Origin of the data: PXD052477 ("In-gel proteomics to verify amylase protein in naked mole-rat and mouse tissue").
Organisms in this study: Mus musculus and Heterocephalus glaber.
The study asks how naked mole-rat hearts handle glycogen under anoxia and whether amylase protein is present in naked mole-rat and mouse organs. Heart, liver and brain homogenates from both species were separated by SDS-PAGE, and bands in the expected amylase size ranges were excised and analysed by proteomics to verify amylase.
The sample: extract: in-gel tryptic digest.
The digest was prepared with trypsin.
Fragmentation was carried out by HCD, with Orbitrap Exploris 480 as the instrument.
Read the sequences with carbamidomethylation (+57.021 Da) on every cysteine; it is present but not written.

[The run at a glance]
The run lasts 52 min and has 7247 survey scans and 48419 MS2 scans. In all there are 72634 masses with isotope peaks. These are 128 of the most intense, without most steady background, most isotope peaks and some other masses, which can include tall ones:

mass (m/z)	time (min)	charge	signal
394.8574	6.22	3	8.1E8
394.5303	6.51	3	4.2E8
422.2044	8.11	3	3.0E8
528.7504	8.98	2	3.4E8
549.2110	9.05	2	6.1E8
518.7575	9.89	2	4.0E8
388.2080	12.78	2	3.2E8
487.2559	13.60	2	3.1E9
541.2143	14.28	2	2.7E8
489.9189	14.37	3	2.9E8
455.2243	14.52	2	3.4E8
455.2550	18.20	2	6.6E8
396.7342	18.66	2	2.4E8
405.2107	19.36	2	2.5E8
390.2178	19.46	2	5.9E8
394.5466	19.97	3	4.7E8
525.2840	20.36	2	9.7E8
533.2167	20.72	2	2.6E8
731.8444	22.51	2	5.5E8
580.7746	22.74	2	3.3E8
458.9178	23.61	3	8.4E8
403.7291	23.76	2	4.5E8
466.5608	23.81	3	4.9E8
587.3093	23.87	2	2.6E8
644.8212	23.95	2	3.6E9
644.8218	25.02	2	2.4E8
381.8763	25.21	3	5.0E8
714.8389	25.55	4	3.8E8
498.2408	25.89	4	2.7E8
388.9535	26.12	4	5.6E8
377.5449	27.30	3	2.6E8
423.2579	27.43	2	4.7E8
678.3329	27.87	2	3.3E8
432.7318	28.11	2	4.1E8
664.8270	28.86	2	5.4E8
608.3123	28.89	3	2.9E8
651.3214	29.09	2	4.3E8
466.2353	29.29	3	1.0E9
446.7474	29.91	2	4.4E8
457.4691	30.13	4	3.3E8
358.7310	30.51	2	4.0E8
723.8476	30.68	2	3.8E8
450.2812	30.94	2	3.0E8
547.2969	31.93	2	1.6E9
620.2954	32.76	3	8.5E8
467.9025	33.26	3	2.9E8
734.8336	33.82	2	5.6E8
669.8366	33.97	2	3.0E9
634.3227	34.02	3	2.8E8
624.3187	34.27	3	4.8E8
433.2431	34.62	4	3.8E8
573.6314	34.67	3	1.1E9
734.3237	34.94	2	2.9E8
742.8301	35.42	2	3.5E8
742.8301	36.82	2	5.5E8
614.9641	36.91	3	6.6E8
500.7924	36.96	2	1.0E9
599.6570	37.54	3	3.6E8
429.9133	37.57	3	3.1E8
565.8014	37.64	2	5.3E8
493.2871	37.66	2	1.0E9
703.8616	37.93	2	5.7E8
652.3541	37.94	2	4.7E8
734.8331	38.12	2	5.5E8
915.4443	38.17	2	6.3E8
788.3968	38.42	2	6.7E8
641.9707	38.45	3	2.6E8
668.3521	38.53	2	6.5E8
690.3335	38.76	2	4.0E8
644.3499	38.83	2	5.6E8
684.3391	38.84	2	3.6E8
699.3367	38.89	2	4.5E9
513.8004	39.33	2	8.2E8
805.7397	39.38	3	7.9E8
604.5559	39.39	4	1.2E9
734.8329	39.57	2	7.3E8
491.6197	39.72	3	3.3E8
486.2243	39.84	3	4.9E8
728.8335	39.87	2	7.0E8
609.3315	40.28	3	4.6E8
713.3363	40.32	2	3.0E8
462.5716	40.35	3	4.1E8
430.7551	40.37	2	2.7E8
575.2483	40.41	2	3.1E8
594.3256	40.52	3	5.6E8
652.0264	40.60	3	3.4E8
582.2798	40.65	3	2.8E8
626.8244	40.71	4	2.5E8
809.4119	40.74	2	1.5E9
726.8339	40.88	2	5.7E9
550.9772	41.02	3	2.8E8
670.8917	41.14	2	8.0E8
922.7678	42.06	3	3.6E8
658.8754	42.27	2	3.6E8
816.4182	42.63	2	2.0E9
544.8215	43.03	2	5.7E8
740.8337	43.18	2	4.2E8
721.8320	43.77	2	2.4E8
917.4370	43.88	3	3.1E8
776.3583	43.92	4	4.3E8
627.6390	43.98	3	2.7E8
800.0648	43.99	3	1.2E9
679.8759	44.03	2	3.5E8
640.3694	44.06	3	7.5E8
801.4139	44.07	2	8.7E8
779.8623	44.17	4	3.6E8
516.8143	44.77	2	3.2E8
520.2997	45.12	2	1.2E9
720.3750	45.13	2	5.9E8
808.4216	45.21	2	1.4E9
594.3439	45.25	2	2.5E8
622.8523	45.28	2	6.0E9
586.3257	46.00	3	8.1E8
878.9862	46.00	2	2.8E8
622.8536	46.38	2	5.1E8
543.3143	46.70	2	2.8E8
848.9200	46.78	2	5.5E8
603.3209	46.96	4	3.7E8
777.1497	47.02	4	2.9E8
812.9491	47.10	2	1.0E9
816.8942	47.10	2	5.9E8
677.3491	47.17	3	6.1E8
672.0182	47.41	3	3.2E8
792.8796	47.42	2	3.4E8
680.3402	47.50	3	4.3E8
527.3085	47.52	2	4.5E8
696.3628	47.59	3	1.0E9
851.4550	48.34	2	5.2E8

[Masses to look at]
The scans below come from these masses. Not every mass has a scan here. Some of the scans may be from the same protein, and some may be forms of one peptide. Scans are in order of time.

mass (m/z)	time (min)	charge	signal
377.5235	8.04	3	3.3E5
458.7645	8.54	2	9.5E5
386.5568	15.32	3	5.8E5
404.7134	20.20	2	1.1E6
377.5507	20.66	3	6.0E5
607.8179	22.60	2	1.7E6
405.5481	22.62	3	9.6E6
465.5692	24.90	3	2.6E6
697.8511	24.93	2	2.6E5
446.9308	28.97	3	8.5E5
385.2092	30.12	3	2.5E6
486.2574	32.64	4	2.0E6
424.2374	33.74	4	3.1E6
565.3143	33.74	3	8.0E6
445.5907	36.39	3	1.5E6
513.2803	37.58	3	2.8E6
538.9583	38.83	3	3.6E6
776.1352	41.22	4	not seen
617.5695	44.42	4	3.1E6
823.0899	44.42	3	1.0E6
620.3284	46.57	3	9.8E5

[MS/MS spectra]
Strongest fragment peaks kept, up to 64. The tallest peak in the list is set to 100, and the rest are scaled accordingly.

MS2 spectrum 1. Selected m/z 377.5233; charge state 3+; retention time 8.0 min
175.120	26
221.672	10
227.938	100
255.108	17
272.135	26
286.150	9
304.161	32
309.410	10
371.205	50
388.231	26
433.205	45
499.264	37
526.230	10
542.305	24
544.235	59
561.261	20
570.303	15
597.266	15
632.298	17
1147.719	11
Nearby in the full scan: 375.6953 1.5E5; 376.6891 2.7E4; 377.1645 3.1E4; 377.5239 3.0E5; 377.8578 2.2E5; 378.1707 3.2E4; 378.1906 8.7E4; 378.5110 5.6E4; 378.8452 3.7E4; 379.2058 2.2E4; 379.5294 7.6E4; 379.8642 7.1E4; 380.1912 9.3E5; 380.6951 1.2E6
Best hit: DRVQAQEER
Certainty: very high
Other possibilities: none
Protein: Coronin-6 (Coro6, Q920M5, Mus musculus)
Annotation:
544.235  y(4)-NH3
371.205  b(3)
433.205  y(3)
499.264  b(4)
304.161  y(2)
175.120  y(1)
272.135  b(2)
542.305  a(5)
561.261  y(4)
255.108  b(2)-NH3
632.298  y(5)
570.303  b(5)
286.150  y(2)-H2O

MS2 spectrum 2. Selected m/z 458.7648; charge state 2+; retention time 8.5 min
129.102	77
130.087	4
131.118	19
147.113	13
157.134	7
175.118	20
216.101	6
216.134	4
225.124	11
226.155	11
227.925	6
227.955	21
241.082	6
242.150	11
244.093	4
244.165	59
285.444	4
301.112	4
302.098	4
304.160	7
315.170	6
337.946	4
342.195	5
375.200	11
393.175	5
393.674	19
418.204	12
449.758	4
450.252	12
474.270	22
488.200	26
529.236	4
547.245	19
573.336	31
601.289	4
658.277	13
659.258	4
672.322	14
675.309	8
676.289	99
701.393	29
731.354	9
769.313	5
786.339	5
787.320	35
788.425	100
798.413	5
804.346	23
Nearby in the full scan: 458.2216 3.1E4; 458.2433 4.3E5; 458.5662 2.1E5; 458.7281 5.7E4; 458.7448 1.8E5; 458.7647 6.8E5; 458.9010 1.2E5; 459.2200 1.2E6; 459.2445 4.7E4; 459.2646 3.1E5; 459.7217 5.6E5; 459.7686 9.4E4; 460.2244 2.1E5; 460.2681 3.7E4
Best hit: KSQVVAER
Certainty: very high
Other possibilities: none
Protein: Coronin-6 (Coro6, Q920M5, Mus musculus)
Annotation:
788.425  y(7)
573.336  y(5)
701.393  y(6)
474.270  y(4)
175.118  y(1)
450.252  p-NH3++
375.200  y(3)
304.160  y(2)
342.195  y(6)-H2O++
216.134  b(2)
449.758  p-H2O++

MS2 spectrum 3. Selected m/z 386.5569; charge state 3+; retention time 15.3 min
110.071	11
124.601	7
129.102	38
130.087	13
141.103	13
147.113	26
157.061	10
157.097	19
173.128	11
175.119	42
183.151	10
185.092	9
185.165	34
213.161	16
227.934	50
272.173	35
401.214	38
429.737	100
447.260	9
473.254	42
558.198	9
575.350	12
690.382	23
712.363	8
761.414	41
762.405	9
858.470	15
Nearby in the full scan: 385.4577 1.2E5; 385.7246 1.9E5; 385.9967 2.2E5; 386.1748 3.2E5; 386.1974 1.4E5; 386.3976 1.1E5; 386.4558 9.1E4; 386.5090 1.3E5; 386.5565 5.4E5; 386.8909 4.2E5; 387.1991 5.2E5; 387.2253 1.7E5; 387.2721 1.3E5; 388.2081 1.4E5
Best hit: VLSPADKSNVK
Certainty: very high
Other possibilities: none
Protein: Hemoglobin subunit alpha (LOC101704581, G5BXY1, Heterocephalus glaber) (or a close relative)
Annotation:
429.737  y(8)++
473.254  y(9)++
761.414  y(7)
129.102  y(1)-H2O
185.165  a(2)
147.113  y(1)
690.382  y(6)
157.097  internal SP-CO
213.161  b(2)
858.470  y(8)
130.087  y(1)-NH3
575.350  y(5)
447.260  y(4)
185.092  internal SP

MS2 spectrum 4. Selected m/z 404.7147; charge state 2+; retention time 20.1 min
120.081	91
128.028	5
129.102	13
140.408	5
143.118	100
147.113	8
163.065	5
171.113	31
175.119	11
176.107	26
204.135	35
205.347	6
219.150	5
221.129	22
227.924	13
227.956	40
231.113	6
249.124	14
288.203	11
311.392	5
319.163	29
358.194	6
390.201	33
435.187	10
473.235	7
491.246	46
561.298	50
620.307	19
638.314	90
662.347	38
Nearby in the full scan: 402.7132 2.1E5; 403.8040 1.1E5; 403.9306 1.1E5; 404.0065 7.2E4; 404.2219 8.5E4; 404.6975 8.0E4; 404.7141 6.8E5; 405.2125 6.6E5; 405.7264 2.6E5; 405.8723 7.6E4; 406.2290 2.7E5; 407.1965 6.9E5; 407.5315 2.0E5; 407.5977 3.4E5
Best hit: AVFTADGK
Certainty: very high
Other possibilities: none
Protein: Coronin-6 (Coro6, Q920M5, Mus musculus)
Annotation:
143.118  a(2)
120.081  Imm-F
638.314  y(6)
491.246  y(5)
204.135  y(2)
390.201  y(4)
171.113  b(2)
319.163  y(3)
221.129  internal FT-CO
620.307  y(6)-H2O
249.124  internal FT
129.102  y(1)-H2O
435.187  internal FTAD
147.113  y(1)
473.235  y(5)-H2O
231.113  internal FT-H2O

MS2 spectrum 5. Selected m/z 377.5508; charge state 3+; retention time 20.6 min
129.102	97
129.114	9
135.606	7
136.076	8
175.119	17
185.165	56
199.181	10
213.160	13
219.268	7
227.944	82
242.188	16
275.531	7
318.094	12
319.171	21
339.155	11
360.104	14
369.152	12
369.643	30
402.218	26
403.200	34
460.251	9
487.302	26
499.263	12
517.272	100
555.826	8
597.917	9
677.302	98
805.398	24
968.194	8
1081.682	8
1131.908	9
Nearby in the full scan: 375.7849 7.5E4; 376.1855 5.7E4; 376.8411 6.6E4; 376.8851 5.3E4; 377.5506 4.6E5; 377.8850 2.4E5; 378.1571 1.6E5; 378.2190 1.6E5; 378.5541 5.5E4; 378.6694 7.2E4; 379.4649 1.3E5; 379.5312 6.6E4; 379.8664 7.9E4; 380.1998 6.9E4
Best hit: VIIKCPTSGR
Certainty: very high
Other possibilities: none
Protein: Aspartyl aminopeptidase (Dnpep, Q9Z2W0, Mus musculus)
Annotation:
517.272  y(5)
677.302  y(6)
185.165  a(2)
403.200  y(7)++
402.218  internal IKC
805.398  y(7)
319.171  y(3)
175.119  y(1)
242.188  internal IK
213.160  b(2)
499.263  y(5)-H2O
339.155  y(6)++
129.114  Imm-R

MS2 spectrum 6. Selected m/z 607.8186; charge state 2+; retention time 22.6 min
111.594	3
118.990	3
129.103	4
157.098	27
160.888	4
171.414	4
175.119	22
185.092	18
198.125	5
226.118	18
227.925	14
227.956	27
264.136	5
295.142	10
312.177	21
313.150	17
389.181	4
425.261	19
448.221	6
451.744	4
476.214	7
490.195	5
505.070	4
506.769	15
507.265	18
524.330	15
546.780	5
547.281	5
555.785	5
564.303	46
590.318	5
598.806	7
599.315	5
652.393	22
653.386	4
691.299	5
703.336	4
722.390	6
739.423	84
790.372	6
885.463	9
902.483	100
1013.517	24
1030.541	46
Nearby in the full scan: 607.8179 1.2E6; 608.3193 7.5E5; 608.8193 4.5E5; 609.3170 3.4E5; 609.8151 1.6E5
Best hit: SPQYSQVIHR
Certainty: very high
Other possibilities: none
Protein: Methanethiol oxidase (Selenbp1, P17563, Mus musculus) (or a close relative)
Annotation:
902.483  y(7)
739.423  y(6)
564.303  y(9)++
1030.541  y(8)
157.098  a(2)
1013.517  y(8)-NH3
652.393  y(5)
175.119  y(1)
312.177  y(2)
425.261  y(3)
226.118  internal PQ
507.265  y(8)-NH3++
185.092  b(2)
313.150  b(3)
506.769  y(8)-H2O++
524.330  y(4)
295.142  b(3)-H2O
476.214  b(4)
598.806  p-H2O++
448.221  a(4)
790.372  b(7)
722.390  y(6)-NH3
198.125  internal PQ-CO
691.299  b(6)
555.785  y(9)-NH3++
451.744  y(7)++
703.336  internal PQYSQV
389.181  internal PQY

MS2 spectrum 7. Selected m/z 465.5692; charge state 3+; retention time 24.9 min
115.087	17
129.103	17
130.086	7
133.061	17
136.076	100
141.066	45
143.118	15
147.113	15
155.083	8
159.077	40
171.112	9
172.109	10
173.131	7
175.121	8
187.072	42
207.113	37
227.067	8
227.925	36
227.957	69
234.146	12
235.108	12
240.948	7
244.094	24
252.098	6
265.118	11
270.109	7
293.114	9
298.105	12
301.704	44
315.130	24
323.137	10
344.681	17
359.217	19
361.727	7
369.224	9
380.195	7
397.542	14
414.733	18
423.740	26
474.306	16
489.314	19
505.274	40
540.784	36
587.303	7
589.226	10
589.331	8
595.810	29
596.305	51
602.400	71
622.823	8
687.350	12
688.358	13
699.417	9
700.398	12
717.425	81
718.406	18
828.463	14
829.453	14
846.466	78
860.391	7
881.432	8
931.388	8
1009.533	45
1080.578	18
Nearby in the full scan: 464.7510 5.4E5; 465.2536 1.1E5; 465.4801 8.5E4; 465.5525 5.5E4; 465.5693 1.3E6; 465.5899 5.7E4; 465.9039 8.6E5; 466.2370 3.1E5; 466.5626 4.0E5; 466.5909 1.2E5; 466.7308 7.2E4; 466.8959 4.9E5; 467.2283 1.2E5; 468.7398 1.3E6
Best hit: ADQAYEDIRVSK
Certainty: very high
Other possibilities: none
Protein: Coronin-6 (Coro6, Q920M5, Mus musculus)
Annotation:
136.076  Imm-Y
717.425  y(6)
846.466  y(7)
602.400  y(5)
596.305  y(10)-NH3++
1009.533  y(8)
301.704  y(5)++
187.072  b(2)
159.077  a(2)
505.274  y(8)++
207.113  internal AY-CO
540.784  y(9)++
595.810  y(10)-H2O++
423.740  y(7)++
315.130  b(3)
244.094  internal DQ
489.314  y(4)
359.217  y(6)++
414.733  y(7)-H2O++
1080.578  y(9)
129.103  y(1)-H2O
147.113  y(1)
829.453  y(7)-NH3
828.463  y(7)-H2O
234.146  y(2)
235.108  internal AY
298.105  b(3)-NH3
700.398  y(6)-NH3
265.118  internal YE-CO
293.114  internal YE
699.417  y(6)-H2O
130.086  y(1)-NH3

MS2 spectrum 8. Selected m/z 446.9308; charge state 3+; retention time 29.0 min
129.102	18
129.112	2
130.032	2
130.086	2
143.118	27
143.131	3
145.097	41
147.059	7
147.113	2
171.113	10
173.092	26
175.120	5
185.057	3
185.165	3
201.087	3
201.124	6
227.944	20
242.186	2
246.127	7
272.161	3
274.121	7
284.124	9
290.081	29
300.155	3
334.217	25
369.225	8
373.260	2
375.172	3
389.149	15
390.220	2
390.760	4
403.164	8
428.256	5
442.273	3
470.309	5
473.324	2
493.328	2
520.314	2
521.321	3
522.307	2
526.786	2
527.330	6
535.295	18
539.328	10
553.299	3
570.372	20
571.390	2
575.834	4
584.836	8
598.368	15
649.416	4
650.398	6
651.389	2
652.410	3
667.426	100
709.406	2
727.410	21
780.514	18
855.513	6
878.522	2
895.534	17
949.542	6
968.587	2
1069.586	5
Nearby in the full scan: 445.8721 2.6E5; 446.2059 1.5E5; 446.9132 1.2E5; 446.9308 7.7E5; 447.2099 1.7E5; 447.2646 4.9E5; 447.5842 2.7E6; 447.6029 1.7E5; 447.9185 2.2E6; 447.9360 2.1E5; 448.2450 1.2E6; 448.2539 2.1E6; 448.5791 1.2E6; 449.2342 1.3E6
Best hit: AVEALKEAGPVVR
Certainty: very high
Other possibilities: none
Protein: Disks large homolog 3 (Dlg3, P70175, Mus musculus)
Annotation:
143.118  a(2)
727.410  y(7)
598.368  y(6)
171.113  b(2)
584.836  y(11)++
855.513  y(8)
527.330  y(5)
428.256  y(8)++
175.120  y(1)
470.309  y(4)
575.834  y(11)-H2O++
272.161  a(3)
300.155  b(3)
520.314  y(10)++
709.406  y(7)-H2O
129.112  Imm-R
968.587  y(9)
373.260  y(3)
Probable second peptide in the scan: TAICDIPPRGLK, 3+, precursor 447.58. Ions: y(1) 147.113, b(2) 173.092, y(5) 570.372, y(6) 667.426, y(7) 780.514, y(8) 895.534

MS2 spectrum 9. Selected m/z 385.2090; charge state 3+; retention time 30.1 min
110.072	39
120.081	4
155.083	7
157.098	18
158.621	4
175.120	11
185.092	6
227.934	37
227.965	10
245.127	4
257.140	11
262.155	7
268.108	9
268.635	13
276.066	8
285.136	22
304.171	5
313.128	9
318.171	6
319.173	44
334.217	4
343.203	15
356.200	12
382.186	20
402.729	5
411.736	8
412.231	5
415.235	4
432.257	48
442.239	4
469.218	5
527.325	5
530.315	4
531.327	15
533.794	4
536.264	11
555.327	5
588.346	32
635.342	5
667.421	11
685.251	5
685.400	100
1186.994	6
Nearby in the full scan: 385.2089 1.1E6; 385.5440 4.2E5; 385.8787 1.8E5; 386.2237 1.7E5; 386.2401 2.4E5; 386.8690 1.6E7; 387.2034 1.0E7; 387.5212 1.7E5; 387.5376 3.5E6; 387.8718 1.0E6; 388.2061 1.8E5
Best hit: SPFHPGVLGSR
Certainty: very high
Other possibilities: none
Protein: RIKEN cDNA 2900026A02 gene (2900026A02Rik, A0A1D5RLN6, Mus musculus)
Annotation:
685.400  y(7)
432.257  y(4)
319.173  y(3)
110.072  Imm-H
588.346  y(6)
285.136  internal FH
382.186  internal PFH
157.098  a(2)
343.203  y(7)++
531.327  y(5)
356.200  y(10)+++
257.140  internal FH-CO
536.264  internal PFHPG
175.120  y(1)
411.736  y(8)++
155.083  internal PG
262.155  y(2)
185.092  b(2)
402.729  y(8)-H2O++
469.218  b(4)
533.794  y(10)++
415.235  y(4)-NH3
245.127  y(2)-NH3
120.081  Imm-F

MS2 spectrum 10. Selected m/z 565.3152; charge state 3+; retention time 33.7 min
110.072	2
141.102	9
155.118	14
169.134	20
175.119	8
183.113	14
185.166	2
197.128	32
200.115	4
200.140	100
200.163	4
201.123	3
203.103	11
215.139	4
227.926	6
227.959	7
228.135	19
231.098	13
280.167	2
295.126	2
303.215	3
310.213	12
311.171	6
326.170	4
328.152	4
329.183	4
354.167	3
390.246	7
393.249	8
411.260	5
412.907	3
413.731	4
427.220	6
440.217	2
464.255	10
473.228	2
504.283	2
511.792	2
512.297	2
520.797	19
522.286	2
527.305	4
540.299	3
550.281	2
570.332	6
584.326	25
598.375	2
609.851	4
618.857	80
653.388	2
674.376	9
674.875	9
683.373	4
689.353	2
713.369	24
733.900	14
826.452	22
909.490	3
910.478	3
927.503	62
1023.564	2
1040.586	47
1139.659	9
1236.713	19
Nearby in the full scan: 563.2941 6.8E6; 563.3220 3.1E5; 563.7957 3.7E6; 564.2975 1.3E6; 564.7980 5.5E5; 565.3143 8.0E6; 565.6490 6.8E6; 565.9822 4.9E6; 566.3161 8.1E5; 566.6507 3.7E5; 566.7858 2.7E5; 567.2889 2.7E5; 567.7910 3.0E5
Best hit: NITEPVITLEGHSKR
Certainty: very high
Other possibilities: none
Protein: Coronin-6 (Coro6, Q920M5, Mus musculus)
Annotation:
200.140  a(2)
618.857  y(11)++
927.503  y(8)
1040.586  y(9)
197.128  internal PV
584.326  y(5)
713.369  y(6)
826.452  y(7)
169.134  internal PV-CO
228.135  b(2)
1236.713  y(11)
520.797  y(9)++
733.900  y(13)++
231.098  internal TE
310.213  internal PVI
203.103  internal TE-CO
464.255  y(8)++
674.875  y(12)-NH3++
674.376  y(12)-H2O++
1139.659  y(10)
175.119  y(1)
390.246  y(3)
427.220  internal TEPV
311.171  b(3)-H2O
570.332  y(10)++
411.260  internal PVIT
527.305  y(4)
329.183  b(3)
328.152  internal TEP
326.170  internal EPV
609.851  y(11)-H2O++
413.731  y(7)++
215.139  internal IT
683.373  y(12)++
909.490  y(8)-H2O
910.478  y(8)-NH3
303.215  y(2)
440.217  b(4)-H2O
653.388  internal PVITLE
1023.564  y(9)-NH3
110.072  Imm-H
512.297  y(9)-H2O++ iso1
511.792  y(9)-H2O++

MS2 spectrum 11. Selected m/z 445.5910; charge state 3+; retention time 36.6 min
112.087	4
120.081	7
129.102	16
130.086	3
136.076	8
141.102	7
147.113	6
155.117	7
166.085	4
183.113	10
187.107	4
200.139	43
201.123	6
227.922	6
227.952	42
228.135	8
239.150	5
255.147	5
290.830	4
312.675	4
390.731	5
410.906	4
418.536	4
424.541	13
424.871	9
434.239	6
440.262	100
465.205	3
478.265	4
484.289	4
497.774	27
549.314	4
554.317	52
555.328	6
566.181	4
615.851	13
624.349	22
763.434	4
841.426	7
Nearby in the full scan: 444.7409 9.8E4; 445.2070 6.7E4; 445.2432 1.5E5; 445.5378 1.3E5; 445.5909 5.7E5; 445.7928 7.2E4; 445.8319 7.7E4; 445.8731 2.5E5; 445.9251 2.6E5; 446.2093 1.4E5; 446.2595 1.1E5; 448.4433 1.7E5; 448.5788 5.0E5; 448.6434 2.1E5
Best hit: NILDVRPPASPR
Certainty: high
Other possibilities: none
Protein: Coronin-6 (Coro6, Q920M5, Mus musculus)
Annotation:
440.262  y(8)++
554.317  y(10)++
200.139  a(2)
497.774  y(9)++
624.349  y(6)
228.135  b(2)
390.731  y(7)++
255.147  y(2)-NH3
484.289  internal LDVR
312.675  y(6)++
763.434  y(7)-NH3
112.087  Imm-R-NH3

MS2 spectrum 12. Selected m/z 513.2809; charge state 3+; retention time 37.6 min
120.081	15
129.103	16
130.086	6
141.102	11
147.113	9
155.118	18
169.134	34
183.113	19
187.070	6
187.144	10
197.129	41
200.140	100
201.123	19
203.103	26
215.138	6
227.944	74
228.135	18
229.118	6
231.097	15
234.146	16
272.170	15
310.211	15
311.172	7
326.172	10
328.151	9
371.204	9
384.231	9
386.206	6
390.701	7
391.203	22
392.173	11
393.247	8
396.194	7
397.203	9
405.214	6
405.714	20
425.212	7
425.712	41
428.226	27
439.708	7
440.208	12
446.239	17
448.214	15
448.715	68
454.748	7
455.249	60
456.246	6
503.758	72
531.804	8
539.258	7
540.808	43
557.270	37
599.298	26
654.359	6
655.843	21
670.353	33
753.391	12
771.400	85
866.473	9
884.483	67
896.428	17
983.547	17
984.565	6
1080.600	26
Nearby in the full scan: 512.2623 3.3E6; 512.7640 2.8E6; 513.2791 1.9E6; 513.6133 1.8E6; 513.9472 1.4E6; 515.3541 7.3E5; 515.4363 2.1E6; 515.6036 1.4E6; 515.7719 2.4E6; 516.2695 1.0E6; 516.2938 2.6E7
Relative to scan 10, this peptide measures about 156.10 Da lighter. The peaks in common include that scan's b(2). Moved by the same mass: that scan's y(2) to 147.113 (y(1) here), y(3) to 234.146 (y(2) here), y(4) to 371.204 (y(3) here), y(5) to 428.226 (y(4) here), y(6) to 557.270 (y(5) here).
Best hit: NITEPVITLEGHSK
Certainty: very high
Other possibilities: none
Protein: Coronin-6 (Coro6, Q920M5, Mus musculus)
Annotation:
200.140  a(2)
771.400  y(7)
884.483  y(8)
540.808  y(10)++
197.129  internal PV
557.270  y(5)
169.134  internal PV-CO
670.353  y(6)
428.226  y(4)
1080.600  y(10)
203.103  internal TE-CO
655.843  y(12)++
228.135  b(2)
983.547  y(9)
234.146  y(2)
129.103  y(1)-H2O
231.097  internal TE
310.211  internal PVI
440.208  b(4)-H2O
753.391  y(7)-H2O
187.144  internal IT-CO
326.172  internal EPV
371.204  y(3)
866.473  y(8)-H2O
328.151  internal TEP
147.113  y(1)
531.804  y(10)-H2O++
539.258  y(5)-H2O
311.172  b(3)-H2O
130.086  y(1)-NH3
215.138  internal IT
386.206  y(7)++
187.070  internal EG

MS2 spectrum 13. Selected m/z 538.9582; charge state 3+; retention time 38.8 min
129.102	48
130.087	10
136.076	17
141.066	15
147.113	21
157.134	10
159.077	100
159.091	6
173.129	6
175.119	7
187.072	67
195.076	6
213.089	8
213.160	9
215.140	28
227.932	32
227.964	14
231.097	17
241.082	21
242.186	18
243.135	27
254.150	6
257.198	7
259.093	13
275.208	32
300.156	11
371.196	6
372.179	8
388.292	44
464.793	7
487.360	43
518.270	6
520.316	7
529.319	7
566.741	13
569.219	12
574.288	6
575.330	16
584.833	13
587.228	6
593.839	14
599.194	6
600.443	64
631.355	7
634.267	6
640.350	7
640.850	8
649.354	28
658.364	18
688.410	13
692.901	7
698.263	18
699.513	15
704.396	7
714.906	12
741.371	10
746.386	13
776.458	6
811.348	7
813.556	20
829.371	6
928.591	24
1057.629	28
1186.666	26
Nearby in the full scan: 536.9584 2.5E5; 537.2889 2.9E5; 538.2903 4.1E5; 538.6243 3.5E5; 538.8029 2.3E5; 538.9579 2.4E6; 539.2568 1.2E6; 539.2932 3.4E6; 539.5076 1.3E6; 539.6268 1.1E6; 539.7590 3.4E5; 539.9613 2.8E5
Best hit: no reliable match

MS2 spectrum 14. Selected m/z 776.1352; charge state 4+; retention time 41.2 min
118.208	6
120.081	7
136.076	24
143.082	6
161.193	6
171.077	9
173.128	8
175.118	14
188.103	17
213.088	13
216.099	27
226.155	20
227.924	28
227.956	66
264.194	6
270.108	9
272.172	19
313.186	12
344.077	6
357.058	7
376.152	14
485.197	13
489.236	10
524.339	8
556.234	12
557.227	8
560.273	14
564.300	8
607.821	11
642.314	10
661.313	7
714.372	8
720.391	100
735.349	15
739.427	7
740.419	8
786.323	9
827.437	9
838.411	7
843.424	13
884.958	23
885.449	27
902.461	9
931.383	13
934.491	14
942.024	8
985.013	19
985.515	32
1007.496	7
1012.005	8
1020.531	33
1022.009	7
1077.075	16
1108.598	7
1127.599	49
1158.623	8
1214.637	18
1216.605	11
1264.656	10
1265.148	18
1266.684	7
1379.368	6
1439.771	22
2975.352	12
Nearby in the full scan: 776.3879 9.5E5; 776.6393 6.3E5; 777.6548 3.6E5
Compared with scan 6, this peptide measures about 1886.89 Da heavier. The peaks in common include that scan's y(1), y(4), y(6) and y(9)++.
Best hit: NTGTEAPDYLATVDVDPKSPQYSQVIHR
Certainty: very high
Other possibilities: none
Protein: Methanethiol oxidase (Selenbp1, P17563, Mus musculus) (or a close relative)
Annotation:
720.391  y(12)++
1127.599  y(9)
1020.531  y(18)++
985.515  y(17)++ iso1
885.449  y(7)-NH3
216.099  b(2)
136.076  Imm-Y
884.958  y(15)++
1439.771  y(12)
226.155  internal PK
985.013  y(17)++
1214.637  y(10)
1265.148  y(22)++ iso1
188.103  a(2)
1077.075  y(19)++
560.273  internal PDYLA
376.152  internal PDY
175.118  y(1)
934.491  y(16)++
213.088  internal PD
843.424  y(22)+++
931.383  b(9)-H2O
485.197  b(5)-H2O
313.186  internal PKS
556.234  b(6)-H2O
607.821  y(10)++
1264.656  y(22)++
489.236  internal PDYL
786.323  b(8)
827.437  y(14)++
1012.005  y(18)-NH3++
564.300  y(9)++
557.227  b(6)-NH3
1158.623  y(20)++
524.339  y(4)
739.427  y(6)

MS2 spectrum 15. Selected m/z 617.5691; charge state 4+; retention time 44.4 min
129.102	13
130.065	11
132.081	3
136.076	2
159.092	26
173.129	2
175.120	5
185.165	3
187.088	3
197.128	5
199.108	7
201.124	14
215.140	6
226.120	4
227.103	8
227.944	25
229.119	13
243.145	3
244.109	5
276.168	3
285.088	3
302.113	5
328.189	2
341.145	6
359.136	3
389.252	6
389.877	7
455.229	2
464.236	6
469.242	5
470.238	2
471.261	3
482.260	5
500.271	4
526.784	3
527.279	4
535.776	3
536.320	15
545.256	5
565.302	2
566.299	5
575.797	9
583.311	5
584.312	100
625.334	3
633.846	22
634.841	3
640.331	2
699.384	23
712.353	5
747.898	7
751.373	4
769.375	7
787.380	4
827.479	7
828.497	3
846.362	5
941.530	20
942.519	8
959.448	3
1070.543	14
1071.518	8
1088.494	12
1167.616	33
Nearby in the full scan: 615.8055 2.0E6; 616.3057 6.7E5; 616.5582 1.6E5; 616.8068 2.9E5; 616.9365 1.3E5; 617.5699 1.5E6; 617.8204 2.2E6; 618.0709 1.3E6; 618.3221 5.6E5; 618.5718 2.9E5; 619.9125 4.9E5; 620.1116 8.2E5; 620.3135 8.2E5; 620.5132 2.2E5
Best hit: ELKETEGWDIVPENKYFLTR
Certainty: very high
Other possibilities: none
Protein: Aspartyl aminopeptidase (Dnpep, Q9Z2W0, Mus musculus)
Annotation:
584.312  y(9)++
1167.616  y(9)
159.092  Imm-W
699.384  y(5)
633.846  y(10)++
941.530  y(7)
536.320  y(4)
201.124  internal DI-CO
229.119  internal DI
1088.494  b(9)
575.797  y(9)-NH3++
227.103  internal PE
747.898  y(12)++
389.877  y(9)+++
827.479  y(6)
769.375  b(7)-H2O
199.108  internal PE-CO
215.140  a(2)
389.252  y(3)
341.145  internal PEN
712.353  b(6)-H2O
302.113  internal WD
583.311  b(5)-H2O
469.242  internal PENK
482.260  b(4)-H2O
175.120  y(1)
197.128  internal VP
244.109  internal GW
787.380  b(7)
500.271  b(4)
527.279  y(8)-NH3++
625.334  y(10)-NH3++
243.145  internal NK
526.784  y(8)-H2O++
471.261  y(7)++
276.168  y(2)
359.136  internal GWD
535.776  y(8)++
328.189  internal DIV
136.076  Imm-Y

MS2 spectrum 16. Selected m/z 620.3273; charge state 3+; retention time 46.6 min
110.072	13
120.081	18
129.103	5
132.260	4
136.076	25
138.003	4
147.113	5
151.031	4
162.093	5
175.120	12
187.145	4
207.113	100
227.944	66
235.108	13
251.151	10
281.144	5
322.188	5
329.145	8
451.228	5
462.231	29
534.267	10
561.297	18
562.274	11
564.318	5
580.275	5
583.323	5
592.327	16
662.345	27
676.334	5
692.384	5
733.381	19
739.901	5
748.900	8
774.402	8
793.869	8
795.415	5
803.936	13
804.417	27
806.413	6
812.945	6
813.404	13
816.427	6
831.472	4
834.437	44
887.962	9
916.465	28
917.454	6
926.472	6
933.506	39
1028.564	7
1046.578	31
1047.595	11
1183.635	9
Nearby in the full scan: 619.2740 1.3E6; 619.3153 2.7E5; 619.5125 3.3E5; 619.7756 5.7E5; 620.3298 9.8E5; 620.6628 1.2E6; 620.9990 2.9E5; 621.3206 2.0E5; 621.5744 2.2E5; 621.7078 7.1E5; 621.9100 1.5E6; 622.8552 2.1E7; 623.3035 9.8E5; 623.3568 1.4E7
Best hit: SFQEALHLVTATVGTER
Certainty: very high
Other possibilities: none
Protein: RIKEN cDNA 2900026A02 gene (2900026A02Rik, A0A1D5RLN6, Mus musculus)
Annotation:
207.113  a(2)
834.437  y(8)
933.506  y(9)
1046.578  y(10)
462.231  y(4)
916.465  y(9)-NH3
804.417  y(15)-NH3++
662.345  y(6)
733.381  y(7)
561.297  y(5)
120.081  Imm-F
592.327  y(11)++
803.936  y(15)-H2O++
110.072  Imm-H
235.108  b(2)
813.404  b(7)
175.120  y(1)
251.151  internal LH
1183.635  y(11)
748.900  y(14)++
329.145  internal QEA
1028.564  y(10)-H2O
812.945  y(15)++
816.427  y(8)-H2O
926.472  b(8)
739.901  y(14)-H2O++
451.228  internal EALH
583.323  y(11)-H2O++
322.188  internal ALH
676.334  b(6)

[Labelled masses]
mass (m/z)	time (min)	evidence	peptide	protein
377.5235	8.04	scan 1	DRVQAQEER	Coro6
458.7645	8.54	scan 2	KSQVVAER	Coro6
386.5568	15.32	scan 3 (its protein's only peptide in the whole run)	VLSPADKSNVK	Hemoglobin subunit alpha (G5BXY1) (or a close relative) (rests on one peptide)
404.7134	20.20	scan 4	AVFTADGK	Coro6
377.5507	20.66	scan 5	VIIKCPTSGR	Dnpep
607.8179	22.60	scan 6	SPQYSQVIHR	Selenbp1 (or a close relative)
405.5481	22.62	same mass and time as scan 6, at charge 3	SPQYSQVIHR	Selenbp1 (or a close relative)
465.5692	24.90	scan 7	ADQAYEDIRVSK	Coro6
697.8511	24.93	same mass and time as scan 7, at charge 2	ADQAYEDIRVSK	Coro6
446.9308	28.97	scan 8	AVEALKEAGPVVR	Dlg3
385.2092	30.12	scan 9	SPFHPGVLGSR	RIKEN cDNA 2900026A02 gene (A0A1D5RLN6)
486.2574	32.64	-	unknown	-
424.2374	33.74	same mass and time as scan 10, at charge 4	NITEPVITLEGHSKR	Coro6
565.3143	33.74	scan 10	NITEPVITLEGHSKR	Coro6
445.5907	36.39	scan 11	NILDVRPPASPR	Coro6
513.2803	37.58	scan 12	NITEPVITLEGHSK	Coro6
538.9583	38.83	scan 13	unknown	-
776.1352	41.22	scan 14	NTGTEAPDYLATVDVDPKSPQYSQVIHR	Selenbp1 (or a close relative)
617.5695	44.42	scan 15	ELKETEGWDIVPENKYFLTR	Dnpep
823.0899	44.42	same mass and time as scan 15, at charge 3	ELKETEGWDIVPENKYFLTR	Dnpep
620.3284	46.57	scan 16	SFQEALHLVTATVGTER	RIKEN cDNA 2900026A02 gene (A0A1D5RLN6)

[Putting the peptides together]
- Scans 1, 2, 4, 7, 10, 11 and 12: 7 peptides of Coronin-6 (Coro6, Q920M5, Mus musculus). These scans cover residues 21-32, 119-133, 206-213, 225-232, 409-420 and 447-455 of its 471 residues.
- Scans 5 and 15: 2 peptides of Aspartyl aminopeptidase (Dnpep, Q9Z2W0, Mus musculus). These scans cover residues 47-66 and 138-147 of its 473 residues.
- Scans 6 and 14: 2 peptides of Methanethiol oxidase (Selenbp1, P17563, Mus musculus). These scans cover residues 35-62 of its 472 residues. Each could also come from a close relative.
- Scans 9 and 16: 2 peptides of RIKEN cDNA 2900026A02 gene (2900026A02Rik, A0A1D5RLN6, Mus musculus). These scans cover residues 25-41 and 339-349 of its 385 residues.